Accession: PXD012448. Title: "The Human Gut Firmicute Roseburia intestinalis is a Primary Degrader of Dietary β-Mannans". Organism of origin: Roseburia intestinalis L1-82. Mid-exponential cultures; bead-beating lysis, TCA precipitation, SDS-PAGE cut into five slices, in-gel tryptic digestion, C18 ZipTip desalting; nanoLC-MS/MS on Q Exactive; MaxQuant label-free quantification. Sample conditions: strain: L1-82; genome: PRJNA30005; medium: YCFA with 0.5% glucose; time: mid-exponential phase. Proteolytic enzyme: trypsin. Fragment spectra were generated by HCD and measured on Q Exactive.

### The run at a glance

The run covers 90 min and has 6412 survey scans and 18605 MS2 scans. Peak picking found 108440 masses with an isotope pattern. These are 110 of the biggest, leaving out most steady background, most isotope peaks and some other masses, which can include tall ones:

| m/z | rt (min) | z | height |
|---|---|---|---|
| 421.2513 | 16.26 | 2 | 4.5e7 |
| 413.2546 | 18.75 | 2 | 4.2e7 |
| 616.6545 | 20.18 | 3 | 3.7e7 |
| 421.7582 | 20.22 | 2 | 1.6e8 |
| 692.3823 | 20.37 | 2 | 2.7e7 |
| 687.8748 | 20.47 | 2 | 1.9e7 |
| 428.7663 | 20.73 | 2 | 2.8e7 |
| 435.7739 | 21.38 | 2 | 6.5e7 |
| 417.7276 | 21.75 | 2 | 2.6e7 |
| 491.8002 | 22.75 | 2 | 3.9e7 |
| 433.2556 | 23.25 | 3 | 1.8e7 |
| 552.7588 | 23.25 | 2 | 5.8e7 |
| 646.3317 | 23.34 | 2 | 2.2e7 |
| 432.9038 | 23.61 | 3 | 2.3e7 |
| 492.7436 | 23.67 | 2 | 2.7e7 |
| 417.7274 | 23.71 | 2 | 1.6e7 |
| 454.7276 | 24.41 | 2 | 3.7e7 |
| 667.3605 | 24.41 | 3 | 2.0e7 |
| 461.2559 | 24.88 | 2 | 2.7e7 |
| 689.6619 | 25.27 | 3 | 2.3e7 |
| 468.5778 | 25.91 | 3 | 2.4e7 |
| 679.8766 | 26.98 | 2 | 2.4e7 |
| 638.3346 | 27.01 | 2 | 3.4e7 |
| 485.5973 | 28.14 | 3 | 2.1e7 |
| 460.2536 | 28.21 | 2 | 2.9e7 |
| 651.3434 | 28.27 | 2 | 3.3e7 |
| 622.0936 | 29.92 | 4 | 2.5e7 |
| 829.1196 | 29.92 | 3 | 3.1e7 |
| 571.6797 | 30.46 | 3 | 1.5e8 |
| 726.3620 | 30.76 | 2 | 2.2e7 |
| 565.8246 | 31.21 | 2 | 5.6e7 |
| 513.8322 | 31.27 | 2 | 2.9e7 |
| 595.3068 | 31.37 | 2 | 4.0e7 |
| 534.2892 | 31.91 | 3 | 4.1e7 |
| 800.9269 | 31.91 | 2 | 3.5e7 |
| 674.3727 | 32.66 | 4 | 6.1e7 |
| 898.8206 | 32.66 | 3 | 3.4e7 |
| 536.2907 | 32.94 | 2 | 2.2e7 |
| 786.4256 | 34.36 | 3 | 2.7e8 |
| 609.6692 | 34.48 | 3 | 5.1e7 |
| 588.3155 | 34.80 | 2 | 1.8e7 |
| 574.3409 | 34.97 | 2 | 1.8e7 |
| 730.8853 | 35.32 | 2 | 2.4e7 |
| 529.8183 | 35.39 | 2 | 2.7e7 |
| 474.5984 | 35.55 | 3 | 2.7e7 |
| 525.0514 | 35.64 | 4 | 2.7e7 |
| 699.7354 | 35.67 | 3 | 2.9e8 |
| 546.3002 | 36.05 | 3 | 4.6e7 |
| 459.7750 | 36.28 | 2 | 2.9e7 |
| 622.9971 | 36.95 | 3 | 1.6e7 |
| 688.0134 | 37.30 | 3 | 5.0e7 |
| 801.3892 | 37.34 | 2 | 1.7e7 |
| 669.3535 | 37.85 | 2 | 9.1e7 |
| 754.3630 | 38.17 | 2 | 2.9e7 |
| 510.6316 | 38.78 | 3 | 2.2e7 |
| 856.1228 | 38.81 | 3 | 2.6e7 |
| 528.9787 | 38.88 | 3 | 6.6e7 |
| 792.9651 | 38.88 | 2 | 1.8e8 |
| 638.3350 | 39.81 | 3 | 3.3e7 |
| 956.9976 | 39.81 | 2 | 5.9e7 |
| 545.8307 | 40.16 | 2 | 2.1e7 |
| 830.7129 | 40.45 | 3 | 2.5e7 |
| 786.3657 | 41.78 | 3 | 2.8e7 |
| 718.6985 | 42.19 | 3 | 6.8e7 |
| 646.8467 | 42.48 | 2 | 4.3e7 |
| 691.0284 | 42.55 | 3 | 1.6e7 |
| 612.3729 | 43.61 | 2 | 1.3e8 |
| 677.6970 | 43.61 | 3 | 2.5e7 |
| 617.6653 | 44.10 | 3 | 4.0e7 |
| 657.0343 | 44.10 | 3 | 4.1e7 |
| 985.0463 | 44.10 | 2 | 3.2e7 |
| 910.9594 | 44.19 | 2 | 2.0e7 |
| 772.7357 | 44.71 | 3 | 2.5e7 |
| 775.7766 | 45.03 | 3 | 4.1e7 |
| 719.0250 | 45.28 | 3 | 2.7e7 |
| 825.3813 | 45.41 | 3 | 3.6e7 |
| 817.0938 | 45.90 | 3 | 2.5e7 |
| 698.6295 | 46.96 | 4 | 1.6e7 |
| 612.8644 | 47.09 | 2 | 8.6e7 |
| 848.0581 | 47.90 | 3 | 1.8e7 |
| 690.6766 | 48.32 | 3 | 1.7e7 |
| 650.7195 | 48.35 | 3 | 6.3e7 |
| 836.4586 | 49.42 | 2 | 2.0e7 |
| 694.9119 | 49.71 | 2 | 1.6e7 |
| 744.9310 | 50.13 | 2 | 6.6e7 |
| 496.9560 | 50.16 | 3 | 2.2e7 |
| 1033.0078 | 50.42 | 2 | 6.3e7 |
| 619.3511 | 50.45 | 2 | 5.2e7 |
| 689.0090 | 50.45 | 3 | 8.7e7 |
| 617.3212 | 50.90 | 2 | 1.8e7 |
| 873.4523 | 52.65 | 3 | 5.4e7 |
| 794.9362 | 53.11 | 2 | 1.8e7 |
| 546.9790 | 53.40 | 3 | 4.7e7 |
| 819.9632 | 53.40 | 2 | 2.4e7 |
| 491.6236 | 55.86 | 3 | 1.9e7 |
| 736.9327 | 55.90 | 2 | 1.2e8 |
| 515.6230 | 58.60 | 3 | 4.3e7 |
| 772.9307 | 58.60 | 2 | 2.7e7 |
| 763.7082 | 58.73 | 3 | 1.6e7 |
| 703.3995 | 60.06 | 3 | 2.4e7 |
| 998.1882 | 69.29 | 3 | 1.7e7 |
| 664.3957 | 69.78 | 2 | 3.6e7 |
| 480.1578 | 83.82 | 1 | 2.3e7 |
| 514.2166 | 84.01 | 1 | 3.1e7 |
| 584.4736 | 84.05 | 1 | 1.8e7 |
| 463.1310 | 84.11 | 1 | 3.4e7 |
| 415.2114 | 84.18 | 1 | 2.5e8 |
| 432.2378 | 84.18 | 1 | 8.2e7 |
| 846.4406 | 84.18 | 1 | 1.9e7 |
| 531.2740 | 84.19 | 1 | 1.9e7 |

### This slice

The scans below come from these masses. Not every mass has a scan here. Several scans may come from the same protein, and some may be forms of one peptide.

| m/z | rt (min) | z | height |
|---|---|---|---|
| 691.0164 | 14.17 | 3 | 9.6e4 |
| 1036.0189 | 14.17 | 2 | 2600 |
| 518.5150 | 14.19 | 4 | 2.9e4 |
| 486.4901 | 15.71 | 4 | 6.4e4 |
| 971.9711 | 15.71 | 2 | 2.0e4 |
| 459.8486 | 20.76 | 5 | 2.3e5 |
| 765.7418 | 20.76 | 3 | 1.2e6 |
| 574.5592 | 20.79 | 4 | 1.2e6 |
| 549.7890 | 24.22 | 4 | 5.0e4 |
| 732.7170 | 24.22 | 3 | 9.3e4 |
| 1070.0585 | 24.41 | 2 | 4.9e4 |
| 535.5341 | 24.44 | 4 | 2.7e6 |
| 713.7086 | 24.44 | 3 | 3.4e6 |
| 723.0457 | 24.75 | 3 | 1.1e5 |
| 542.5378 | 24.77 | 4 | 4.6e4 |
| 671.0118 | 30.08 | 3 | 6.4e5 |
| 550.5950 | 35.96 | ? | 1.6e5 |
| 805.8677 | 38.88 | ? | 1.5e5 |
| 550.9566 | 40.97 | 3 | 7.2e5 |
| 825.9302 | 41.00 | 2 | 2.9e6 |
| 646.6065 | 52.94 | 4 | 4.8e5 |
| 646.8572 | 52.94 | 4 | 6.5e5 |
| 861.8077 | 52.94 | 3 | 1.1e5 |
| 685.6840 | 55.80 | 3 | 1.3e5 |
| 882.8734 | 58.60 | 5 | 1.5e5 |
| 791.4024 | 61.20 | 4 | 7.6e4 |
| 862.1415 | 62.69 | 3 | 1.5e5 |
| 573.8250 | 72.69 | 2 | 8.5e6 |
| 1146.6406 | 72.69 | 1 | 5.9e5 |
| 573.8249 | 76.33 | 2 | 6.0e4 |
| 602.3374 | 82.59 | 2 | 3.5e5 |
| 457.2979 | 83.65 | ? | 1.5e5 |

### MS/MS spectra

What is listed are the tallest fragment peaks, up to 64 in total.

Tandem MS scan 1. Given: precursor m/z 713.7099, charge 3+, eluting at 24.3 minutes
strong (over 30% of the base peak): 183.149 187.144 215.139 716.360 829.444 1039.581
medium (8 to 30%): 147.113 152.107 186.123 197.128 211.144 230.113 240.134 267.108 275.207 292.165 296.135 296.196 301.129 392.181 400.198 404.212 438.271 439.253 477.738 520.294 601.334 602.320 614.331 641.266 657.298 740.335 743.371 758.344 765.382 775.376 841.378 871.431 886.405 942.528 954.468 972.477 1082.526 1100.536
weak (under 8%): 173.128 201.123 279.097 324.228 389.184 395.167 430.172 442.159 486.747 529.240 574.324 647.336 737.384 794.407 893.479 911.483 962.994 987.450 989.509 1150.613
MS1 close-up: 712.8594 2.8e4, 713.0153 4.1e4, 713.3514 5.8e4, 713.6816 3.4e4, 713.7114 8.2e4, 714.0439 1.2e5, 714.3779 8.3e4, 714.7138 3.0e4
Call: LTVYHEQTQPLIDYYKK
Certainty: 99%
From: Adenylate kinase (adk, C7GCY3)
Assigned peaks:
| m/z | ion |
|---|---|
| 147.11 | y1 |
| 275.21 | y2 |
| 438.27 | y3 |
| 601.33 | y4 |
| 716.36 | y5 |
| 829.44 | y6 |
| 942.53 | y7 |
| 1039.58 | y8 |
| 520.29 | y8^2 |
| 962.99 | y15^2 |
| 215.14 | b2 |
| 614.33 | b5 |
| 743.37 | b6 |
| 871.43 | b7 |
| 972.48 | b8 |
| 486.75 | b8^2 |
| 1100.54 | b9 |
| 1150.61 | y9-NH3 |
| 197.13 | b2-H2O |
| 296.20 | b3-H2O |
| 954.47 | b8-H2O |
| 477.74 | b8-H2O^2 |
| 1082.53 | b9-H2O |
| 187.14 | a2 |
| 173.13 | internal TV-CO |
| 183.15 | internal PL-CO |
| 201.12 | internal TV |
| 211.14 | internal PL |
| 230.11 | internal QT |
| 267.11 | internal HE |
| 279.10 | internal DY |
| 292.17 | internal YK |
| 301.13 | internal YH |
| 324.23 | internal PLI |
| 392.18 | internal IDY |
| 395.17 | internal HEQ |
| 400.20 | internal VYH |
| 430.17 | internal YHE |
| 439.25 | internal PLID |
| 442.16 | internal DYY |
| 529.24 | internal VYHE |
| 602.32 | internal PLIDY |
| 765.38 | internal PLIDYY |

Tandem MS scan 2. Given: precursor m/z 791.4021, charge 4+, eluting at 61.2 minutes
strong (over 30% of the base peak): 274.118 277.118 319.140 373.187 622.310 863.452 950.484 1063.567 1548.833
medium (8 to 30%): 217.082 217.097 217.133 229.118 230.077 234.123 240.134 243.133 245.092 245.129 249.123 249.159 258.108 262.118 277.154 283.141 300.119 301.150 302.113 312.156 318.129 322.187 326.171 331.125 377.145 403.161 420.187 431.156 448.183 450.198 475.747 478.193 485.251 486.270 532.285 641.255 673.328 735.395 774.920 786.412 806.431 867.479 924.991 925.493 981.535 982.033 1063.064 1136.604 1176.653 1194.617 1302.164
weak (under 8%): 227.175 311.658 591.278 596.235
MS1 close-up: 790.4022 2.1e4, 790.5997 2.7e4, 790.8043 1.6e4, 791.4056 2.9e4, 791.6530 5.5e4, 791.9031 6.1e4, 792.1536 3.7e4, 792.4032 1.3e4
Call: GNFEITDNFYLDGKPFQIISGAIHYFR
Certainty: 99%
From: Glycosyl hydrolase family 35 (ROSINTL182_05638, C7G6X1)
Assigned peaks:
| m/z | ion |
|---|---|
| 322.19 | y2 |
| 485.25 | y3 |
| 622.31 | y4 |
| 311.66 | y4^2 |
| 735.40 | y5 |
| 806.43 | y6 |
| 863.45 | y7 |
| 950.48 | y8 |
| 475.75 | y8^2 |
| 1063.57 | y9 |
| 532.29 | y9^2 |
| 1176.65 | y10 |
| 1548.83 | y13 |
| 774.92 | y13^2 |
| 867.48 | y15^2 |
| 924.99 | y16^2 |
| 981.54 | y17^2 |
| 1063.06 | y18^2 |
| 1136.60 | y19^2 |
| 319.14 | b3 |
| 448.18 | b4 |
| 302.11 | b3-NH3 |
| 431.16 | b4-NH3 |
| 420.19 | a4 |
| 217.08 | internal TD |
| 217.13 | internal PF-CO |
| 227.18 | internal II |
| 229.12 | internal LD |
| 230.08 | internal DN |
| 234.12 | internal NF-CO |
| 243.13 | internal EI |
| 245.13 | internal PF |
| 249.12 | internal FE-CO |
| 249.16 | internal YL-CO |
| 262.12 | internal NF |
| 277.12 | internal FE |
| 277.15 | internal YL |
| 301.15 | internal DGK |
| 331.13 | internal TDN |
| 373.19 | internal PFQ |
| 377.15 | internal DNF |
| 478.19 | internal TDNF |
| 486.27 | internal PFQI |
| 925.49 | y16^2 13C |
| 982.03 | y17^2 13C |

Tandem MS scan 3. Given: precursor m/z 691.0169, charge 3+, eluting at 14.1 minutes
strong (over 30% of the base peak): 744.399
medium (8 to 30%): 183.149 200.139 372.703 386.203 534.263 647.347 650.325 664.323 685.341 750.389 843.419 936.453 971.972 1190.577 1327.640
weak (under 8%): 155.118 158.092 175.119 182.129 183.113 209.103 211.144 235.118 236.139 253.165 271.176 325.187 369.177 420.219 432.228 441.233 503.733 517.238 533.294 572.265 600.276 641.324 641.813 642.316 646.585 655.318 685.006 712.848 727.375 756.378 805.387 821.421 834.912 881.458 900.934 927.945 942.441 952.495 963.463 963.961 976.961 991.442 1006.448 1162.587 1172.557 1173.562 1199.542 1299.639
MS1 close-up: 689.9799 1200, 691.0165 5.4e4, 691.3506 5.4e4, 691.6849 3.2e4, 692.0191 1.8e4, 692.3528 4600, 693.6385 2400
Call: KAADGEYRDIAHPINSGTR
Certainty: 99%
From: Putative septation protein SpoVG (spoVG_5, C7G8C5)
Assigned peaks:
| m/z | ion |
|---|---|
| 175.12 | y1 |
| 420.22 | y4 |
| 534.26 | y5 |
| 647.35 | y6 |
| 744.40 | y7 |
| 372.70 | y7^2 |
| 881.46 | y8 |
| 441.23 | y8^2 |
| 952.50 | y9 |
| 533.29 | y10^2 |
| 750.39 | y13^2 |
| 843.42 | y15^2 |
| 900.93 | y16^2 |
| 936.45 | y17^2 |
| 971.97 | y18^2 |
| 200.14 | b2 |
| 271.18 | b3 |
| 386.20 | b4 |
| 572.27 | b6 |
| 503.73 | b9^2 |
| 1190.58 | b11 |
| 1327.64 | b12 |
| 664.32 | b12^2 |
| 712.85 | b13^2 |
| 158.09 | y1-NH3 |
| 517.24 | y5-NH3 |
| 727.38 | y7-NH3 |
| 432.23 | y8-H2O^2 |
| 1162.59 | y11-H2O |
| 834.91 | y15-NH3^2 |
| 927.95 | y17-NH3^2 |
| 963.46 | y18-NH3^2 |
| 182.13 | b2-H2O |
| 183.11 | b2-NH3 |
| 253.17 | b3-H2O |
| 369.18 | b4-NH3 |
| 1173.56 | b11-NH3 |
| 655.32 | b12-H2O^2 |
| 1299.64 | a12 |
| 685.01 | p-H2O^3 |
| 685.34 | p-NH3^3 |
| 183.15 | internal PI-CO |
| 209.10 | internal AH |
| 211.14 | internal PI |
| 235.12 | internal HP |
| 325.19 | internal PIN |

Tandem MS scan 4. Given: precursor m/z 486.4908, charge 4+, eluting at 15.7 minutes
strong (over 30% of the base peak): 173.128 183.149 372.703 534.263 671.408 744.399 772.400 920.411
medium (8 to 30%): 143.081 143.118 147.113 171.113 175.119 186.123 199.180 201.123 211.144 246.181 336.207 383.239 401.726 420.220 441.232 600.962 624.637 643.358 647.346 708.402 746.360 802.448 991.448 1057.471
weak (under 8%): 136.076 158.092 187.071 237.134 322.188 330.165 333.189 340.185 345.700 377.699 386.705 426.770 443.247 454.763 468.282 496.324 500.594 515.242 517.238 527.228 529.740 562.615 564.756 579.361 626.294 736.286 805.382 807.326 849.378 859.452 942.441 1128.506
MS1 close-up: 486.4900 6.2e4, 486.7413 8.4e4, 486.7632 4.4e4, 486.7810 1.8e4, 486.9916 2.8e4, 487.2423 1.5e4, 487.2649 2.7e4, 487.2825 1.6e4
Relative to scan 3, this peptide measures about 128.09 Da lighter. The peaks in common include scan 3's y1, y4, y5, y6, y7, y7^2 and y8^2. Shifted by that mass: that scan's b3 to 143.08 (b2 here).
Call: AADGEYRDIAHPINSGTR
Certainty: 99%
From: Putative septation protein SpoVG (spoVG_5, C7G8C5)
Assigned peaks:
| m/z | ion |
|---|---|
| 175.12 | y1 |
| 333.19 | y3 |
| 420.22 | y4 |
| 534.26 | y5 |
| 647.35 | y6 |
| 744.40 | y7 |
| 372.70 | y7^2 |
| 441.23 | y8^2 |
| 500.59 | y13^3 |
| 562.62 | y15^3 |
| 600.96 | y16^3 |
| 624.64 | y17^3 |
| 143.08 | b2 |
| 991.45 | b9 |
| 158.09 | y1-NH3 |
| 517.24 | y5-NH3 |
| 322.19 | internal IAH |
| 136.08 | imm(Y) |

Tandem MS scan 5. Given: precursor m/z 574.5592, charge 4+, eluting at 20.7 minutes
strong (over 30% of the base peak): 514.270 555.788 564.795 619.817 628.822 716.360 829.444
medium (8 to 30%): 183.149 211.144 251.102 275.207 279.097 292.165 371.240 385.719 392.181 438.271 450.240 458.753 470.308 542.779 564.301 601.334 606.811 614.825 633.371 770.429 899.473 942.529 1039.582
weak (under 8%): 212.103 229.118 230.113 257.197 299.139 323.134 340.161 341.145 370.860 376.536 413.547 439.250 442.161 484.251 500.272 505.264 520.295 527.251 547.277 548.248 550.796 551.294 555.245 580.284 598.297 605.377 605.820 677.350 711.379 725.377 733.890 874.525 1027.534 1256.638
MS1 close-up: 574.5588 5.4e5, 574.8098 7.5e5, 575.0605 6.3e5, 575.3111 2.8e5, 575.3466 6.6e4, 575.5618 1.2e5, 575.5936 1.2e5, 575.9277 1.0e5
Compared with scan 1, the neutral mass is about 156.10 Da heavier. The peaks in common include scan 1's y2, y3, y4, y5, y6, y7, y8 and y8^2. Moved by the same mass, divided by the ion's charge: scan 1's b2 to 371.24 (b3 here), b5 to 770.43 (b6 here), b6 to 899.47 (b7 here), b7 to 1027.53 (b8 here), b8^2 to 564.80 (b9^2 here).
Call: RLTVYHEQTQPLIDYYKK
Certainty: 99%
From: Adenylate kinase (adk, C7GCY3)
Assigned peaks:
| m/z | ion |
|---|---|
| 275.21 | y2 |
| 438.27 | y3 |
| 601.33 | y4 |
| 716.36 | y5 |
| 829.44 | y6 |
| 942.53 | y7 |
| 1039.58 | y8 |
| 520.30 | y8^2 |
| 371.24 | b3 |
| 470.31 | b4 |
| 633.37 | b5 |
| 770.43 | b6 |
| 385.72 | b6^2 |
| 899.47 | b7 |
| 450.24 | b7^2 |
| 1027.53 | b8 |
| 514.27 | b8^2 |
| 564.80 | b9^2 |
| 1256.64 | b10 |
| 628.82 | b10^2 |
| 677.35 | b11^2 |
| 733.89 | b12^2 |
| 257.20 | y2-H2O |
| 505.26 | b8-H2O^2 |
| 555.79 | b9-H2O^2 |
| 619.82 | b10-H2O^2 |
| 725.38 | b12-NH3^2 |
| 605.38 | a5 |
| 183.15 | internal PL-CO |
| 211.14 | internal PL |
| 212.10 | internal QT-H2O |
| 229.12 | internal ID |
| 230.11 | internal QT |
| 251.10 | internal DY-CO |
| 279.10 | internal DY |
| 292.17 | internal YK |
| 392.18 | internal IDY |
| 442.16 | internal DYY |
| 555.25 | internal IDYY |

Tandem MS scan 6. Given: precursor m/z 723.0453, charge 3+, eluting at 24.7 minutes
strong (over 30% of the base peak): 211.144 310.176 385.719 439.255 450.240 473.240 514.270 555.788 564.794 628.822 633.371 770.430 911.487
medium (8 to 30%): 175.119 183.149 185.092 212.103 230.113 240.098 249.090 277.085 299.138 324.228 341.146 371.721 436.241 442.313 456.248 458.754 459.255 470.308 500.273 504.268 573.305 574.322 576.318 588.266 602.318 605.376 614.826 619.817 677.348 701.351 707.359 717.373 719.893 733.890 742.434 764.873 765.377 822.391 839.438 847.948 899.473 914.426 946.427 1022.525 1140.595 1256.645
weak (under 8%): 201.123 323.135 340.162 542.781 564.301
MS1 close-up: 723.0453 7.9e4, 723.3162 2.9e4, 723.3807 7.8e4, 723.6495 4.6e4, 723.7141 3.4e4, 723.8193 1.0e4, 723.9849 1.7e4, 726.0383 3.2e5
Relative to scan 5, the neutral mass is about 128.09 Da lighter. Recurring here: that scan's b7, b7^2, b8^2, b9^2, b10, b10^2, b11^2 and b12^2. Moved by the same mass: that scan's y3 to 310.18 (y2 here), y4 to 473.24 (y3 here), y5 to 588.27 (y4 here), y6 to 701.35 (y5 here), y8 to 911.49 (y7 here).
Call: RLTVYHEQTQPLIDYYK
Certainty: 99%
From: Adenylate kinase (adk, C7GCY3)
Assigned peaks:
| m/z | ion |
|---|---|
| 310.18 | y2 |
| 473.24 | y3 |
| 588.27 | y4 |
| 701.35 | y5 |
| 911.49 | y7 |
| 456.25 | y7^2 |
| 1140.60 | y9 |
| 470.31 | b4 |
| 633.37 | b5 |
| 770.43 | b6 |
| 385.72 | b6^2 |
| 899.47 | b7 |
| 450.24 | b7^2 |
| 514.27 | b8^2 |
| 564.79 | b9^2 |
| 1256.65 | b10 |
| 628.82 | b10^2 |
| 677.35 | b11^2 |
| 733.89 | b12^2 |
| 847.95 | b14^2 |
| 1022.53 | y8-NH3 |
| 555.79 | b9-H2O^2 |
| 619.82 | b10-H2O^2 |
| 839.44 | b14-NH3^2 |
| 442.31 | a4 |
| 605.38 | a5 |
| 742.43 | a6 |
| 717.37 | p-NH3^3 |
| 183.15 | internal PL-CO |
| 201.12 | internal TV |
| 211.14 | internal PL |
| 212.10 | internal QT-H2O |
| 230.11 | internal QT |
| 324.23 | internal PLI |
| 439.26 | internal PLID |
| 602.32 | internal PLIDY |
| 765.38 | internal PLIDYY |

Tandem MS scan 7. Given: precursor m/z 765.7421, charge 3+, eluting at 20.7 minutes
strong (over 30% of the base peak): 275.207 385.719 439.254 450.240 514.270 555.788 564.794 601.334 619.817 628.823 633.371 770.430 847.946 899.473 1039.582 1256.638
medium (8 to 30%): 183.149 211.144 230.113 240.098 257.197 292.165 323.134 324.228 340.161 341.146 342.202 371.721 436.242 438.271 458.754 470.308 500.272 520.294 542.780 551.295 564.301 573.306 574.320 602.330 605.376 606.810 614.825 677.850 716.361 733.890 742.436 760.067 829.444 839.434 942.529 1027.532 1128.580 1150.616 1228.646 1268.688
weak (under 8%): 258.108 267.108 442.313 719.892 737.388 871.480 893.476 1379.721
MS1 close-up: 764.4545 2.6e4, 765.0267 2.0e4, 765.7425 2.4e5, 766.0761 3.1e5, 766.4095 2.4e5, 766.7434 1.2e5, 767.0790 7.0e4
Same neutral mass as scan 5, at another charge and at about the same time. The peaks in common include scan 5's y2, y3, y4, y5, y6, y7, y8 and y8^2.
Call: RLTVYHEQTQPLIDYYKK
Certainty: 99%
From: Adenylate kinase (adk, C7GCY3)
Assigned peaks:
| m/z | ion |
|---|---|
| 275.21 | y2 |
| 438.27 | y3 |
| 601.33 | y4 |
| 716.36 | y5 |
| 829.44 | y6 |
| 942.53 | y7 |
| 1039.58 | y8 |
| 520.29 | y8^2 |
| 1268.69 | y10 |
| 470.31 | b4 |
| 633.37 | b5 |
| 770.43 | b6 |
| 385.72 | b6^2 |
| 899.47 | b7 |
| 450.24 | b7^2 |
| 1027.53 | b8 |
| 514.27 | b8^2 |
| 1128.58 | b9 |
| 564.79 | b9^2 |
| 1256.64 | b10 |
| 628.82 | b10^2 |
| 733.89 | b12^2 |
| 847.95 | b14^2 |
| 257.20 | y2-H2O |
| 1150.62 | y9-NH3 |
| 1379.72 | y11-NH3 |
| 555.79 | b9-H2O^2 |
| 619.82 | b10-H2O^2 |
| 839.43 | b14-NH3^2 |
| 442.31 | a4 |
| 605.38 | a5 |
| 742.44 | a6 |
| 871.48 | a7 |
| 1228.65 | a10 |
| 760.07 | p-NH3^3 |
| 183.15 | internal PL-CO |
| 211.14 | internal PL |
| 230.11 | internal QT |
| 240.10 | internal EQ-H2O |
| 258.11 | internal EQ |
| 267.11 | internal HE |
| 292.17 | internal YK |
| 324.23 | internal PLI |
| 342.20 | internal LID |
| 439.25 | internal PLID |

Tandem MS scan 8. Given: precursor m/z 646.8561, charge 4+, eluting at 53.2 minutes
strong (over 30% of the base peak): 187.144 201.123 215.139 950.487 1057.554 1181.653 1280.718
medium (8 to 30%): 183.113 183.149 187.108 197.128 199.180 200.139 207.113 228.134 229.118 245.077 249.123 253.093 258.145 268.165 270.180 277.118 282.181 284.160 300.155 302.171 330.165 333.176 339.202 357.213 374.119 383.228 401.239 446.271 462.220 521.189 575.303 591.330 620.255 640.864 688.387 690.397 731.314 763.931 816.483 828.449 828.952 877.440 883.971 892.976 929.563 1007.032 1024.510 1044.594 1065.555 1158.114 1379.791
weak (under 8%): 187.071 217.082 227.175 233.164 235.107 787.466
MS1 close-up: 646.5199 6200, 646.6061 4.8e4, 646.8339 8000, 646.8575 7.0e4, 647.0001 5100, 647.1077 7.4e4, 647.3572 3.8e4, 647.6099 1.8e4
Call: AVVSITIDEEFVVHDIKIIEGEK selected as M+1
Certainty: 99%
From: Putative septation protein SpoVG (spoVG_5, C7G8C5)
Assigned peaks:
| m/z | ion |
|---|---|
| 333.18 | y3 |
| 462.22 | y4 |
| 575.30 | y5 |
| 688.39 | y6 |
| 816.48 | y7 |
| 929.56 | y8 |
| 1044.59 | y9 |
| 1181.65 | y10 |
| 591.33 | y10^2 |
| 1280.72 | y11 |
| 640.86 | y11^2 |
| 1379.79 | y12 |
| 690.40 | y12^2 |
| 763.93 | y13^2 |
| 828.45 | y14^2 |
| 892.98 | y15^2 |
| 950.49 | y16^2 |
| 1007.03 | y17^2 |
| 270.18 | b3 |
| 357.21 | b4 |
| 258.15 | y2-H2O |
| 883.97 | y15-H2O^2 |
| 339.20 | b4-H2O |
| 183.11 | internal SI-H2O |
| 187.07 | internal EG |
| 187.11 | internal VS |
| 187.14 | internal IT-CO |
| 197.13 | internal IT-H2O |
| 199.18 | internal II-CO |
| 201.12 | internal SI |
| 215.14 | internal IT |
| 217.08 | internal DE-CO |
| 227.18 | internal II |
| 229.12 | internal ID |
| 245.08 | internal DE |
| 249.12 | internal EF-CO |
| 253.09 | internal HD |
| 277.12 | internal EF |
| 284.16 | internal SIT-H2O |
| 300.16 | internal IEG |
| 302.17 | internal SIT |
| 330.17 | internal TID |
| 374.12 | internal DEE |
| 401.24 | internal VSIT |
| 521.19 | internal DEEF |
| 828.95 | y14^2 13C |

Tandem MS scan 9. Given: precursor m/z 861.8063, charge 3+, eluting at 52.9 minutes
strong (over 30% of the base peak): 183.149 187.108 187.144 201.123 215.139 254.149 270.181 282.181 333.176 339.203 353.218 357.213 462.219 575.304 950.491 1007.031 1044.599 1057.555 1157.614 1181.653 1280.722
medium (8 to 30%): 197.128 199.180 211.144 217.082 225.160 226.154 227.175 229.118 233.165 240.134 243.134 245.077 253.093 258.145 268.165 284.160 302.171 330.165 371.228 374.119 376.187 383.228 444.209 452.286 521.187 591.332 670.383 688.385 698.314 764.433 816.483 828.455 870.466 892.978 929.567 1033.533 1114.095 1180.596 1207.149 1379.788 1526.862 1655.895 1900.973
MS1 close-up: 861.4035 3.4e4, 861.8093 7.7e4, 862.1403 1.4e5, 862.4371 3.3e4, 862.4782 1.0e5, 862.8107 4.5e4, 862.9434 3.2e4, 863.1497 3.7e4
Call: AVVSITIDEEFVVHDIKIIEGEK
Certainty: 99%
From: Putative septation protein SpoVG (spoVG_5, C7G8C5)
Assigned peaks:
| m/z | ion |
|---|---|
| 333.18 | y3 |
| 462.22 | y4 |
| 575.30 | y5 |
| 688.39 | y6 |
| 816.48 | y7 |
| 929.57 | y8 |
| 1044.60 | y9 |
| 1181.65 | y10 |
| 591.33 | y10^2 |
| 1280.72 | y11 |
| 1379.79 | y12 |
| 1526.86 | y13 |
| 1655.90 | y14 |
| 828.46 | y14^2 |
| 892.98 | y15^2 |
| 950.49 | y16^2 |
| 1007.03 | y17^2 |
| 1114.10 | y19^2 |
| 1157.61 | y20^2 |
| 1207.15 | y21^2 |
| 270.18 | b3 |
| 357.21 | b4 |
| 258.15 | y2-H2O |
| 444.21 | y4-H2O |
| 670.38 | y6-H2O |
| 339.20 | b4-H2O |
| 452.29 | b5-H2O |
| 187.11 | internal VS |
| 187.14 | internal IT-CO |
| 197.13 | internal IT-H2O |
| 199.18 | internal II-CO |
| 201.12 | internal SI |
| 215.14 | internal IT |
| 217.08 | internal DE-CO |
| 227.18 | internal II |
| 229.12 | internal ID |
| 243.13 | internal IE |
| 245.08 | internal DE |
| 253.09 | internal HD |
| 284.16 | internal SIT-H2O |
| 302.17 | internal SIT |
| 330.17 | internal TID |
| 374.12 | internal DEE |
| 376.19 | internal EFV |
| 521.19 | internal DEEF |

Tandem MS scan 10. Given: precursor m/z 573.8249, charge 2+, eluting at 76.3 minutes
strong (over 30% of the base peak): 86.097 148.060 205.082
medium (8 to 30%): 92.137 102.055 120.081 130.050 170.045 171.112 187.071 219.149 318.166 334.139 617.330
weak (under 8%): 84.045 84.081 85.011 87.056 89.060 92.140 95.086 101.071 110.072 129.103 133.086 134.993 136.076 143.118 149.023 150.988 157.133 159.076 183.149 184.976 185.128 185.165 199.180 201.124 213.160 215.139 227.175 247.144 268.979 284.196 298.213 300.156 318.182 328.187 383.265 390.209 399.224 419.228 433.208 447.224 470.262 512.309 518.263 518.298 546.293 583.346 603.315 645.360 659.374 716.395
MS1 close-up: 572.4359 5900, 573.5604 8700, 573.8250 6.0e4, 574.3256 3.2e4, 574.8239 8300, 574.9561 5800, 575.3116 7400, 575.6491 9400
Call: VFADIVAILGE
Certainty: 99%
From: Adenylate kinase (adk, C7GCY3)
Assigned peaks:
| m/z | ion |
|---|---|
| 148.06 | y1 |
| 205.08 | y2 |
| 318.17 | y3 |
| 247.14 | b2 |
| 318.18 | b3 |
| 433.21 | b4 |
| 546.29 | b5 |
| 645.36 | b6 |
| 716.40 | b7 |
| 130.05 | y1-H2O |
| 187.07 | y2-H2O |
| 300.16 | y3-H2O |
| 583.35 | y6-H2O |
| 219.15 | a2 |
| 518.30 | a5 |
| 143.12 | internal VA-CO |
| 157.13 | internal AI-CO |
| 171.11 | internal VA |
| 185.13 | internal AI |
| 185.17 | internal IV-CO |
| 199.18 | internal IL-CO |
| 213.16 | internal IV |
| 227.18 | internal IL |
| 284.20 | internal IVA |
| 298.21 | internal AIL |
| 328.19 | internal DIV |
| 334.14 | internal FAD |
| 399.22 | internal ADIV |
| 447.22 | internal FADI |
| 84.05 | imm(E-H2O) |
| 86.10 | imm(L/I) |
| 102.06 | imm(E) |
| 120.08 | imm(F) |

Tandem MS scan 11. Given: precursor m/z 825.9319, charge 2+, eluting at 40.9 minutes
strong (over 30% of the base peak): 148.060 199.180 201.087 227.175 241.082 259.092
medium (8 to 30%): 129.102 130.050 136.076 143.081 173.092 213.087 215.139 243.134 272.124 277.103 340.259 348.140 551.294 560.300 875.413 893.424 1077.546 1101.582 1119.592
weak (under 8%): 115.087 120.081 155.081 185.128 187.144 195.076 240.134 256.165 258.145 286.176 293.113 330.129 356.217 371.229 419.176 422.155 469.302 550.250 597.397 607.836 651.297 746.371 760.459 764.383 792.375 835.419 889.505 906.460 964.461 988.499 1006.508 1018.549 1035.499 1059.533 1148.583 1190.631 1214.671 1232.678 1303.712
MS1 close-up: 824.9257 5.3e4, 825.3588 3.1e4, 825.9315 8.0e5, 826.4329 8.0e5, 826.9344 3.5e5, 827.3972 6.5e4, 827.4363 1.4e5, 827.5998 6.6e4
Call: LILEKYEETLAAEE
Certainty: 99%
From: Putative septation protein SpoVG (spoVG_5, C7G8C5)
Assigned peaks:
| m/z | ion |
|---|---|
| 148.06 | y1 |
| 277.10 | y2 |
| 348.14 | y3 |
| 419.18 | y4 |
| 227.18 | b2 |
| 340.26 | b3 |
| 469.30 | b4 |
| 597.40 | b5 |
| 760.46 | b6 |
| 889.51 | b7 |
| 1018.55 | b8 |
| 1119.59 | b9 |
| 560.30 | b9^2 |
| 1232.68 | b10 |
| 1303.71 | b11 |
| 130.05 | y1-H2O |
| 259.09 | y2-H2O |
| 330.13 | y3-H2O |
| 1101.58 | b9-H2O |
| 551.29 | b9-H2O^2 |
| 1214.67 | b10-H2O |
| 607.84 | b10-H2O^2 |
| 199.18 | a2 |
| 115.09 | internal AA-CO |
| 143.08 | internal AA |
| 173.09 | internal AE-CO |
| 185.13 | internal LA |
| 187.14 | internal TL-CO |
| 201.09 | internal AE |
| 215.14 | internal TL |
| 240.13 | internal EK-H2O |
| 243.13 | internal LE |
| 256.17 | internal LAA |
| 258.15 | internal EK |
| 272.12 | internal AAE |
| 286.18 | internal TLA |
| 293.11 | internal YE |
| 356.22 | internal ILE |
| 371.23 | internal LEK |
| 422.16 | internal YEE |
| 550.25 | internal EKYE |
| 136.08 | imm(Y) |

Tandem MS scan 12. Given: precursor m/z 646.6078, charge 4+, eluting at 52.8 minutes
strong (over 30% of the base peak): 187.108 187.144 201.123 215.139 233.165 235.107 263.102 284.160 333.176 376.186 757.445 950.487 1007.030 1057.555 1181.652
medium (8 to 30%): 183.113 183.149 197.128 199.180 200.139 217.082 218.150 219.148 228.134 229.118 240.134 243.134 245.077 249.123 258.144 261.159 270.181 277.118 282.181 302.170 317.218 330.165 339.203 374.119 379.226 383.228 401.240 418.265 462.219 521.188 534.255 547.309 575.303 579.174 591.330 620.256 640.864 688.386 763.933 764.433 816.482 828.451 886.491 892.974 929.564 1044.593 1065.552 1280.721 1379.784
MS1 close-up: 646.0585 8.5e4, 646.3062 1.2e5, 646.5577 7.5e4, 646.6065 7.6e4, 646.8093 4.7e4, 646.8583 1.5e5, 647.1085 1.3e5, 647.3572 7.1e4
Same neutral mass as scan 9, at another charge and at about the same time. Shared peaks include scan 9's y10, y10^2, y11, y12, y14^2, y15^2, y16^2 and y17^2.
Call: AVVSITIDEEFVVHDIKIIEGEK
Certainty: 99%
From: Putative septation protein SpoVG (spoVG_5, C7G8C5)
Assigned peaks:
| m/z | ion |
|---|---|
| 333.18 | y3 |
| 462.22 | y4 |
| 575.30 | y5 |
| 688.39 | y6 |
| 816.48 | y7 |
| 929.56 | y8 |
| 1044.59 | y9 |
| 1181.65 | y10 |
| 591.33 | y10^2 |
| 1280.72 | y11 |
| 640.86 | y11^2 |
| 1379.78 | y12 |
| 763.93 | y13^2 |
| 828.45 | y14^2 |
| 892.97 | y15^2 |
| 950.49 | y16^2 |
| 1007.03 | y17^2 |
| 270.18 | b3 |
| 258.14 | y2-H2O |
| 339.20 | b4-H2O |
| 284.16 | internal SIT-H2O |
| 302.17 | internal SIT |
| 330.17 | internal TID |
| 374.12 | internal DEE |
| 376.19 | internal EFV |
| 401.24 | internal VSIT |
| 521.19 | internal DEEF |
| 764.43 | y13^2 13C |

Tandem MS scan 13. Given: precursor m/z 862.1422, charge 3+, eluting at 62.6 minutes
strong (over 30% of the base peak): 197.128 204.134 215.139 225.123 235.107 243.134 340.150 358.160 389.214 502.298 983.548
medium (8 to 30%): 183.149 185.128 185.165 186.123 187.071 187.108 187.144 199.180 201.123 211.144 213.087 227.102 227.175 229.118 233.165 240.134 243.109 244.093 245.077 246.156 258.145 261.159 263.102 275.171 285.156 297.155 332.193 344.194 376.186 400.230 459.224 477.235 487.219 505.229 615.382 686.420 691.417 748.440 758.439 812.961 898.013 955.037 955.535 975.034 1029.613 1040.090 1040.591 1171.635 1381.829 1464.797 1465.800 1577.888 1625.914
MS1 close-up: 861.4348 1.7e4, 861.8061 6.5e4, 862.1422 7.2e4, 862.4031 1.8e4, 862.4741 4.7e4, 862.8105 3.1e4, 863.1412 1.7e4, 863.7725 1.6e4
Call: no reliable match

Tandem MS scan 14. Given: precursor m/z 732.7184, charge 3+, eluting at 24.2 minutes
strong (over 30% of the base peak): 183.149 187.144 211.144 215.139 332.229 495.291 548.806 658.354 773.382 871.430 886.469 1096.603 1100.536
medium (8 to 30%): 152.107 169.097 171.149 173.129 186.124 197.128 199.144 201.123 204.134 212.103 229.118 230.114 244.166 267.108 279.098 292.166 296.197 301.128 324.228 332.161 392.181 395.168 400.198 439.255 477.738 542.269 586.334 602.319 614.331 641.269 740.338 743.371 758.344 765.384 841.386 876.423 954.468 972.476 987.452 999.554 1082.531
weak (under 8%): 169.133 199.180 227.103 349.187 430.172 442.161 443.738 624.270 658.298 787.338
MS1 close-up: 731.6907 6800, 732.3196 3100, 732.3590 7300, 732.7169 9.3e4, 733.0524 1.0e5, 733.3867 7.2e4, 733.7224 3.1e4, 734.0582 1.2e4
Against scan 1, this peptide measures about 57.03 Da heavier. Shared peaks include that scan's b2, b5, b6, b7, b8 and b9. Shifted by that mass: scan 1's y1 to 204.13, y2 to 332.23, y3 to 495.29, y4 to 658.35, y5 to 773.38.
Call: LTVYHEQTQPLIDYYKK[Carbamidomethyl]
Certainty: 75%
From: Adenylate kinase (adk, C7GCY3), if the peptide is right
Assigned peaks:
| m/z | ion |
|---|---|
| 204.13 | y1 |
| 332.23 | y2 |
| 495.29 | y3 |
| 658.35 | y4 |
| 773.38 | y5 |
| 886.47 | y6 |
| 443.74 | y6^2 |
| 999.55 | y7 |
| 1096.60 | y8 |
| 548.81 | y8^2 |
| 215.14 | b2 |
| 614.33 | b5 |
| 743.37 | b6 |
| 871.43 | b7 |
| 972.48 | b8 |
| 1100.54 | b9 |
| 186.12 | y1-H2O |
| 197.13 | b2-H2O |
| 296.20 | b3-H2O |
| 954.47 | b8-H2O |
| 477.74 | b8-H2O^2 |
| 1082.53 | b9-H2O |
| 187.14 | a2 |
| 586.33 | a5 |
| 173.13 | internal TV-CO |
| 183.15 | internal PL-CO |
| 201.12 | internal TV |
| 211.14 | internal PL |
| 212.10 | internal QT-H2O |
| 229.12 | internal ID |
| 230.11 | internal QT |
| 267.11 | internal HE |
| 279.10 | internal DY |
| 292.17 | internal YK |
| 301.13 | internal YH |
| 324.23 | internal PLI |
| 392.18 | internal IDY |
| 395.17 | internal HEQ |
| 400.20 | internal VYH |
| 430.17 | internal YHE |
| 439.26 | internal PLID |
| 442.16 | internal DYY |
| 602.32 | internal PLIDY |
| 765.38 | internal PLIDYY |

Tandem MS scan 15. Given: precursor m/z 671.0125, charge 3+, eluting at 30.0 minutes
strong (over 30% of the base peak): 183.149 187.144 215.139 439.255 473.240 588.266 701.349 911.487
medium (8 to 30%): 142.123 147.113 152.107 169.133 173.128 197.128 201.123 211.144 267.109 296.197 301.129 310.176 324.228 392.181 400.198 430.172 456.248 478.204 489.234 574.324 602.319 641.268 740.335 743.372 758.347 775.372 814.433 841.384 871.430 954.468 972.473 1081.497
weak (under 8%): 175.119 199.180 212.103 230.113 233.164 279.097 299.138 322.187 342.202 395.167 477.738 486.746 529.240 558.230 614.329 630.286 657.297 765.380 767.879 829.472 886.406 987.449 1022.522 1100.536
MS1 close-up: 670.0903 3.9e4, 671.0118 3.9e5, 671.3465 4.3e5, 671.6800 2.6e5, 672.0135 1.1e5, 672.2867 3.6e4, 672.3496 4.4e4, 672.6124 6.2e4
Compared with scan 1, the neutral mass is about 128.09 Da lighter. Shared peaks include scan 1's b2, b5, b6, b7, b8, b8^2, b9 and y1. Moved by the same mass: that scan's y3 to 310.18 (y2 here), y4 to 473.24 (y3 here), y5 to 588.27 (y4 here), y6 to 701.35 (y5 here), y7 to 814.43 (y6 here).
Call: LTVYHEQTQPLIDYYK
Certainty: 99%
From: Adenylate kinase (adk, C7GCY3)
Assigned peaks:
| m/z | ion |
|---|---|
| 147.11 | y1 |
| 310.18 | y2 |
| 473.24 | y3 |
| 588.27 | y4 |
| 701.35 | y5 |
| 814.43 | y6 |
| 911.49 | y7 |
| 456.25 | y7^2 |
| 767.88 | y12^2 |
| 215.14 | b2 |
| 614.33 | b5 |
| 743.37 | b6 |
| 871.43 | b7 |
| 972.47 | b8 |
| 486.75 | b8^2 |
| 1100.54 | b9 |
| 1022.52 | y8-NH3 |
| 197.13 | b2-H2O |
| 296.20 | b3-H2O |
| 954.47 | b8-H2O |
| 477.74 | b8-H2O^2 |
| 187.14 | a2 |
| 173.13 | internal TV-CO |
| 183.15 | internal PL-CO |
| 201.12 | internal TV |
| 211.14 | internal PL |
| 212.10 | internal QT-H2O |
| 230.11 | internal QT |
| 267.11 | internal HE |
| 279.10 | internal DY |
| 301.13 | internal YH |
| 324.23 | internal PLI |
| 342.20 | internal LID |
| 392.18 | internal IDY |
| 395.17 | internal HEQ |
| 400.20 | internal VYH |
| 430.17 | internal YHE |
| 439.26 | internal PLID |
| 529.24 | internal VYHE |
| 558.23 | internal YHEQ |
| 602.32 | internal PLIDY |
| 765.38 | internal PLIDYY |

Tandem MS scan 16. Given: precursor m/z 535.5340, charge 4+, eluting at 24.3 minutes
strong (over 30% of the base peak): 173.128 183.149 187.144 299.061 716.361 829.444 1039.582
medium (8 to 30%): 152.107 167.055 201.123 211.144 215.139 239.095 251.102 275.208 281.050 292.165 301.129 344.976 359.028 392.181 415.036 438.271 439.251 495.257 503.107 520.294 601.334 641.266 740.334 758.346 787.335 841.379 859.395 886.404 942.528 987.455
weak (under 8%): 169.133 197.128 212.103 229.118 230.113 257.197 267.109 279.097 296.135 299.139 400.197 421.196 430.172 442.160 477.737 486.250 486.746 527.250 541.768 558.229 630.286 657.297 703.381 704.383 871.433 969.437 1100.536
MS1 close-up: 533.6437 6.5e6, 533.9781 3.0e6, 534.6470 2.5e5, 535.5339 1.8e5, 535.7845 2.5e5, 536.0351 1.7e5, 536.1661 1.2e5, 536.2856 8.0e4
The same neutral mass as scan 1, at another charge and at about the same time. Recurring here: that scan's y2, y3, y4, y5, y6, y7, y8 and y8^2.
Call: LTVYHEQTQPLIDYYKK
Certainty: 99%
From: Adenylate kinase (adk, C7GCY3)
Assigned peaks:
| m/z | ion |
|---|---|
| 275.21 | y2 |
| 438.27 | y3 |
| 601.33 | y4 |
| 716.36 | y5 |
| 829.44 | y6 |
| 942.53 | y7 |
| 1039.58 | y8 |
| 520.29 | y8^2 |
| 215.14 | b2 |
| 871.43 | b7 |
| 486.75 | b8^2 |
| 1100.54 | b9 |
| 257.20 | y2-H2O |
| 197.13 | b2-H2O |
| 477.74 | b8-H2O^2 |
| 541.77 | b9-H2O^2 |
| 703.38 | b12-H2O^2 |
| 187.14 | a2 |
| 392.18 | internal IDY |
| 400.20 | internal VYH |
| 430.17 | internal YHE |
| 442.16 | internal DYY |
| 558.23 | internal YHEQ |

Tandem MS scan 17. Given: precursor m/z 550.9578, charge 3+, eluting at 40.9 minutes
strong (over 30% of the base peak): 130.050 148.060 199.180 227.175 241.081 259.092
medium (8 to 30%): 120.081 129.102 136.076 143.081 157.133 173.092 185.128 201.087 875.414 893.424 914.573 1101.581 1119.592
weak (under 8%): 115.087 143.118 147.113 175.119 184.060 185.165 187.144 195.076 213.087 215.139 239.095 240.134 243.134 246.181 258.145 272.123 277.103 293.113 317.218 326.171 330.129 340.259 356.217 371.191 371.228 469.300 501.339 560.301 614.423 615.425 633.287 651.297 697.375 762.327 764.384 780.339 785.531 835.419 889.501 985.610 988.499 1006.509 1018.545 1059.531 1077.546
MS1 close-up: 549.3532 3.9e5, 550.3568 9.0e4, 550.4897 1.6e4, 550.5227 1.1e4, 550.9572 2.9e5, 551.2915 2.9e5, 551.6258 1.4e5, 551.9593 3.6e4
Same neutral mass as scan 11, in a different charge state and at about the same time. Shared peaks include scan 11's b3, b4, b7, b8, b9, b9^2, y1 and y2.
Call: LILEKYEETLAAEE
Certainty: 99%
From: Putative septation protein SpoVG (spoVG_5, C7G8C5)
Assigned peaks:
| m/z | ion |
|---|---|
| 148.06 | y1 |
| 277.10 | y2 |
| 227.18 | b2 |
| 340.26 | b3 |
| 469.30 | b4 |
| 889.50 | b7 |
| 1018.55 | b8 |
| 1119.59 | b9 |
| 560.30 | b9^2 |
| 130.05 | y1-H2O |
| 259.09 | y2-H2O |
| 330.13 | y3-H2O |
| 1101.58 | b9-H2O |
| 199.18 | a2 |
| 115.09 | internal AA-CO |
| 143.08 | internal AA |
| 157.13 | internal LA-CO |
| 173.09 | internal AE-CO |
| 185.13 | internal LA |
| 187.14 | internal TL-CO |
| 201.09 | internal AE |
| 215.14 | internal TL |
| 240.13 | internal EK-H2O |
| 243.13 | internal LE |
| 258.15 | internal EK |
| 272.12 | internal AAE |
| 293.11 | internal YE |
| 356.22 | internal ILE |
| 371.23 | internal LEK |
| 136.08 | imm(Y) |

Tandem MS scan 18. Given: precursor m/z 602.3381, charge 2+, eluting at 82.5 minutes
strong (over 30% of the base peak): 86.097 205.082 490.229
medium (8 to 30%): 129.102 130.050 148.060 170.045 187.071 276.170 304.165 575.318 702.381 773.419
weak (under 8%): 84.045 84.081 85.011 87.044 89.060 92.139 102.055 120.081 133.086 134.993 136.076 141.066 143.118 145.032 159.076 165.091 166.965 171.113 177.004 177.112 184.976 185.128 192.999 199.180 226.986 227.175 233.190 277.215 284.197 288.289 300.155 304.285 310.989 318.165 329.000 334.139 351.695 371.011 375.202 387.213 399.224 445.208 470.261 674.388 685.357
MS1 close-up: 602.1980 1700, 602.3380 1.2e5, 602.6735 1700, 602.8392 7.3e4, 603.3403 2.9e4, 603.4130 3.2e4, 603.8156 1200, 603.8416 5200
Compared with scan 10, the neutral mass is about 57.03 Da heavier. Recurring here: scan 10's y1, y2 and y3. Shifted by that mass: that scan's b2 to 304.17, b3 to 375.20, b4 to 490.23, b6 to 702.38, b7 to 773.42.
Call: [Carbamidomethyl]-VFADIVAILGE
Certainty: 75%
From: Adenylate kinase (adk, C7GCY3), if the peptide is right
Assigned peaks:
| m/z | ion |
|---|---|
| 148.06 | y1 |
| 205.08 | y2 |
| 318.17 | y3 |
| 304.17 | b2 |
| 375.20 | b3 |
| 490.23 | b4 |
| 702.38 | b6 |
| 773.42 | b7 |
| 130.05 | y1-H2O |
| 187.07 | y2-H2O |
| 300.16 | y3-H2O |
| 129.10 | a1 |
| 276.17 | a2 |
| 674.39 | a6 |
| 143.12 | internal VA-CO |
| 171.11 | internal VA |
| 185.13 | internal AI |
| 199.18 | internal IL-CO |
| 227.18 | internal IL |
| 284.20 | internal IVA |
| 334.14 | internal FAD |
| 399.22 | internal ADIV |
| 84.05 | imm(E-H2O) |
| 86.10 | imm(L/I) |
| 102.06 | imm(E) |
| 120.08 | imm(F) |

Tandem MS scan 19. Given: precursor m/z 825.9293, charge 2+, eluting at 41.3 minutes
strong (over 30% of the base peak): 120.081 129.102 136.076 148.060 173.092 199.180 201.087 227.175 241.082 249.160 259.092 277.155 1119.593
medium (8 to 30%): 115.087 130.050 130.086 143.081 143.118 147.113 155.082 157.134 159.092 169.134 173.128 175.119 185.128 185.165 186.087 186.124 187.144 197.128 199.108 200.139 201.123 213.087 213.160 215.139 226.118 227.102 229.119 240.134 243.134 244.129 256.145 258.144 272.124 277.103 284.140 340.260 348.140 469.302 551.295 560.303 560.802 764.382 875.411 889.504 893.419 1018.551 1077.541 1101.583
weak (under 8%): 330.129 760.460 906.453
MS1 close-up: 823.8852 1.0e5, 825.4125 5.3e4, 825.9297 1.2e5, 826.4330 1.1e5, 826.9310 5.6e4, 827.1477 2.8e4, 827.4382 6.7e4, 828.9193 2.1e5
Same precursor as scan 11 and at about the same time. Shared peaks include that scan's b6, b7, b8, b9, b9^2, y1, y2 and y3.
Call: LILEKYEETLAAEE
Certainty: 99%
From: Putative septation protein SpoVG (spoVG_5, C7G8C5)
Assigned peaks:
| m/z | ion |
|---|---|
| 148.06 | y1 |
| 277.10 | y2 |
| 348.14 | y3 |
| 227.18 | b2 |
| 340.26 | b3 |
| 469.30 | b4 |
| 760.46 | b6 |
| 889.50 | b7 |
| 1018.55 | b8 |
| 1119.59 | b9 |
| 560.30 | b9^2 |
| 130.05 | y1-H2O |
| 259.09 | y2-H2O |
| 330.13 | y3-H2O |
| 1101.58 | b9-H2O |
| 551.30 | b9-H2O^2 |
| 199.18 | a2 |
| 272.12 | internal AAE |
| 136.08 | imm(Y) |
| 560.80 | b9^2 13C |

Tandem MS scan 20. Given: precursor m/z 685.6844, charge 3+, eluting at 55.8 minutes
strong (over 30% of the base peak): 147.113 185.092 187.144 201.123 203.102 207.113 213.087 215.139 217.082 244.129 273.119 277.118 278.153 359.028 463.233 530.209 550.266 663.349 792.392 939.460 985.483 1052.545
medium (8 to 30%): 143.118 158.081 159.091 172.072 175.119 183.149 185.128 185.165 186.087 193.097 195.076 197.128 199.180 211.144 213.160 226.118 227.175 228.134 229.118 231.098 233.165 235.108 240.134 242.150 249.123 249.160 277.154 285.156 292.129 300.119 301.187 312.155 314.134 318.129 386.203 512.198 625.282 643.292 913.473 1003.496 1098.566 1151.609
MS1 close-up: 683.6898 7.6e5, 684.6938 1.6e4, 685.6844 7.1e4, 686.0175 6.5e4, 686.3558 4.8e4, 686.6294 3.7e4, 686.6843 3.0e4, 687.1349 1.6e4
Call: ETTDTLDKVLFELSGQMK
Certainty: 99%
From: Dipeptidase (pepD_1, A0AAQ2UC66)
Assigned peaks:
| m/z | ion |
|---|---|
| 147.11 | y1 |
| 278.15 | y2 |
| 463.23 | y4 |
| 550.27 | y5 |
| 663.35 | y6 |
| 792.39 | y7 |
| 939.46 | y8 |
| 1052.55 | y9 |
| 1151.61 | y10 |
| 231.10 | b2 |
| 1003.50 | b9 |
| 213.09 | b2-H2O |
| 314.13 | b3-H2O |
| 530.21 | b5-H2O |
| 643.29 | b6-H2O |
| 985.48 | b9-H2O |
| 1098.57 | b10-H2O |
| 203.10 | a2 |
| 185.17 | internal VL-CO |
| 186.09 | internal GQ |
| 187.14 | internal TL-CO |
| 197.13 | internal TL-H2O |
| 201.12 | internal LS |
| 213.16 | internal VL |
| 215.14 | internal TL |
| 217.08 | internal TD |
| 229.12 | internal LD |
| 244.13 | internal DK |
| 249.12 | internal FE-CO |
| 273.12 | internal SGQ |
| 277.12 | internal FE |
| 300.12 | internal TTD-H2O |
| 318.13 | internal TTD |
| 386.20 | internal LSGQ |

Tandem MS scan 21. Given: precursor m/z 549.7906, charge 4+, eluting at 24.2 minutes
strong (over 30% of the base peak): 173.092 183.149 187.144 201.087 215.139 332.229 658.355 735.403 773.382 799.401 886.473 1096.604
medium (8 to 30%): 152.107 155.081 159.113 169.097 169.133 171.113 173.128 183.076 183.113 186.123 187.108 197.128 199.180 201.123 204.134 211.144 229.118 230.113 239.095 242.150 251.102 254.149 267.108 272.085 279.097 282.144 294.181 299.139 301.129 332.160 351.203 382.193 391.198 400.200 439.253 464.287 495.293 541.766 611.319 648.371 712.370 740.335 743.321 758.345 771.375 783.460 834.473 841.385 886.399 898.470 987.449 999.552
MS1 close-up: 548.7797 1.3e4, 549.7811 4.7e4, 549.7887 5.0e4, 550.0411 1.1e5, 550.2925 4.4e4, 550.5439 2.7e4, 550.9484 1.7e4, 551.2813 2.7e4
Compared with scan 1, this peptide measures about 57.03 Da heavier. The peaks in common include scan 1's b2. Shifted by that mass: that scan's y1 to 204.13, y2 to 332.23, y3 to 495.29, y4 to 658.36, y5 to 773.38.
Call: LTVYHEQTQPLIDYYKK[Carbamidomethyl]
Certainty: 70%
Other possibilities: LTVYHEQTQPLIDYYK[Carbamidomethyl]K 5%
The site of the modification is ambiguous.
From: Adenylate kinase (adk, C7GCY3), if the peptide is right
Assigned peaks under the best match:
| m/z | ion |
|---|---|
| 204.13 | y1 |
| 332.23 | y2 |
| 495.29 | y3 |
| 658.36 | y4 |
| 773.38 | y5 |
| 886.47 | y6 |
| 999.55 | y7 |
| 1096.60 | y8 |
| 215.14 | b2 |
| 186.12 | y1-H2O |
| 187.11 | y1-NH3 |
| 197.13 | b2-H2O |
| 541.77 | b9-H2O^2 |
| 187.14 | a2 |
| 400.20 | internal VYH |
| 439.25 | internal PLID |

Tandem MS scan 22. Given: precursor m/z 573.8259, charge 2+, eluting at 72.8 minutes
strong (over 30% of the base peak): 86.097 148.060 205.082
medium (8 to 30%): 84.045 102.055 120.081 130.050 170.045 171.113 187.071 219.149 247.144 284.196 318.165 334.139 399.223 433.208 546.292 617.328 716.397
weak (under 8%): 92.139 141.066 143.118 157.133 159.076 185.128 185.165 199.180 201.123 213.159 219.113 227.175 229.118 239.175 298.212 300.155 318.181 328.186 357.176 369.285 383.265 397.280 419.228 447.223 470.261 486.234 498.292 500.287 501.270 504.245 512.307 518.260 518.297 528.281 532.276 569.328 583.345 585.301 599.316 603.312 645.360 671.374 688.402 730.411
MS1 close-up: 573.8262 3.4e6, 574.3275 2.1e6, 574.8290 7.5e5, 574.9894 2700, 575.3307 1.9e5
The same precursor as scan 10, but 3 min earlier. The peaks in common include scan 10's b3, b4, b5, b6, b7, y1, y2 and y3.
Call: VFADIVAILGE
Certainty: 99%
From: Adenylate kinase (adk, C7GCY3)
Assigned peaks:
| m/z | ion |
|---|---|
| 148.06 | y1 |
| 205.08 | y2 |
| 318.17 | y3 |
| 247.14 | b2 |
| 318.18 | b3 |
| 433.21 | b4 |
| 546.29 | b5 |
| 645.36 | b6 |
| 716.40 | b7 |
| 130.05 | y1-H2O |
| 187.07 | y2-H2O |
| 300.16 | y3-H2O |
| 583.35 | y6-H2O |
| 528.28 | b5-H2O |
| 219.15 | a2 |
| 518.30 | a5 |
| 688.40 | a7 |
| 143.12 | internal VA-CO |
| 157.13 | internal AI-CO |
| 171.11 | internal VA |
| 185.13 | internal AI |
| 185.17 | internal IV-CO |
| 199.18 | internal IL-CO |
| 201.12 | internal DI-CO |
| 213.16 | internal IV |
| 219.11 | internal FA |
| 227.18 | internal IL |
| 229.12 | internal DI |
| 284.20 | internal IVA |
| 298.21 | internal AIL |
| 328.19 | internal DIV |
| 334.14 | internal FAD |
| 397.28 | internal IVAI |
| 399.22 | internal ADIV |
| 447.22 | internal FADI |
| 84.05 | imm(E-H2O) |
| 86.10 | imm(L/I) |
| 102.06 | imm(E) |
| 120.08 | imm(F) |

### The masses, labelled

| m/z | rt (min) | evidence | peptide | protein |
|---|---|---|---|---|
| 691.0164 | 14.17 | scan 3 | KAADGEYRDIAHPINSGTR | Putative septation protein SpoVG (C7G8C5) |
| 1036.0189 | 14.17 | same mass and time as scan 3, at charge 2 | KAADGEYRDIAHPINSGTR | Putative septation protein SpoVG (C7G8C5) |
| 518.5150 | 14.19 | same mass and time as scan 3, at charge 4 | KAADGEYRDIAHPINSGTR | Putative septation protein SpoVG (C7G8C5) |
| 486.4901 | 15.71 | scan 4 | AADGEYRDIAHPINSGTR | Putative septation protein SpoVG (C7G8C5) |
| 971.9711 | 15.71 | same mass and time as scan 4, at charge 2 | AADGEYRDIAHPINSGTR | Putative septation protein SpoVG (C7G8C5) |
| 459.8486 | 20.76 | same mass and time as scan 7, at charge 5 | RLTVYHEQTQPLIDYYKK | adk |
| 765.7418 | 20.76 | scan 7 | RLTVYHEQTQPLIDYYKK | adk |
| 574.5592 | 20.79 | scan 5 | RLTVYHEQTQPLIDYYKK | adk |
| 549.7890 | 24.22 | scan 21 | LTVYHEQTQPLIDYYKK[Carbamidomethyl] (uncertain) | adk, if the peptide is right |
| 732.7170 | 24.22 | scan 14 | LTVYHEQTQPLIDYYKK[Carbamidomethyl] (uncertain) | adk, if the peptide is right |
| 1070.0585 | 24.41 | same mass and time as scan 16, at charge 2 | LTVYHEQTQPLIDYYKK | adk |
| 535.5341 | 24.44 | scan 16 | LTVYHEQTQPLIDYYKK | adk |
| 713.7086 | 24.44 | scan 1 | LTVYHEQTQPLIDYYKK | adk |
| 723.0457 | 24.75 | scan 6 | RLTVYHEQTQPLIDYYK | adk |
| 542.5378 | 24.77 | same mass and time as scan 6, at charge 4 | RLTVYHEQTQPLIDYYK | adk |
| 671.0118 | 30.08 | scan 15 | LTVYHEQTQPLIDYYK | adk |
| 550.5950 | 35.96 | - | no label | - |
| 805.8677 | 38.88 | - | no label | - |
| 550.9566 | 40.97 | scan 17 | LILEKYEETLAAEE | Putative septation protein SpoVG (C7G8C5) |
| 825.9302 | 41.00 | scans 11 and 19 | LILEKYEETLAAEE | Putative septation protein SpoVG (C7G8C5) |
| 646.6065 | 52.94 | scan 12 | AVVSITIDEEFVVHDIKIIEGEK | Putative septation protein SpoVG (C7G8C5) |
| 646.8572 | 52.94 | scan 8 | AVVSITIDEEFVVHDIKIIEGEK selected as M+1 | Putative septation protein SpoVG (C7G8C5) |
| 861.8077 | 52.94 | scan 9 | AVVSITIDEEFVVHDIKIIEGEK | Putative septation protein SpoVG (C7G8C5) |
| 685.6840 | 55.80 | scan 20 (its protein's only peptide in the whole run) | ETTDTLDKVLFELSGQMK | Dipeptidase (A0AAQ2UC66) (rests on one peptide) |
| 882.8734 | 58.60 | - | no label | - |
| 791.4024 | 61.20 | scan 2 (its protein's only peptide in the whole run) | GNFEITDNFYLDGKPFQIISGAIHYFR | Glycosyl hydrolase family 35 (C7G6X1) (rests on one peptide) |
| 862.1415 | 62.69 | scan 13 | no label | - |
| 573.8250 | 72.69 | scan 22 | VFADIVAILGE | adk |
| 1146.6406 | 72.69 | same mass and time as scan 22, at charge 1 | VFADIVAILGE | adk |
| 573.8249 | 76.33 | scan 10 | VFADIVAILGE | adk |
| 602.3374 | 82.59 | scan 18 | [Carbamidomethyl]-VFADIVAILGE (uncertain) | adk, if the peptide is right |
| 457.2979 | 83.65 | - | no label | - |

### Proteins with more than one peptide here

- Scans 1, 5, 6, 7, 10, 15, 16 and 22: 5 peptides of Adenylate kinase (adk, C7GCY3). These scans cover residues 171-188 and 204-214 of its 214 residues. Scans 14, 18 and 21 may belong here too.
- Scans 3, 4, 8, 9, 11, 12, 17 and 19: 4 peptides of Putative septation protein SpoVG (spoVG_5, C7G8C5). These scans cover residues 19-41, 51-69 and 75-88 of its 88 residues.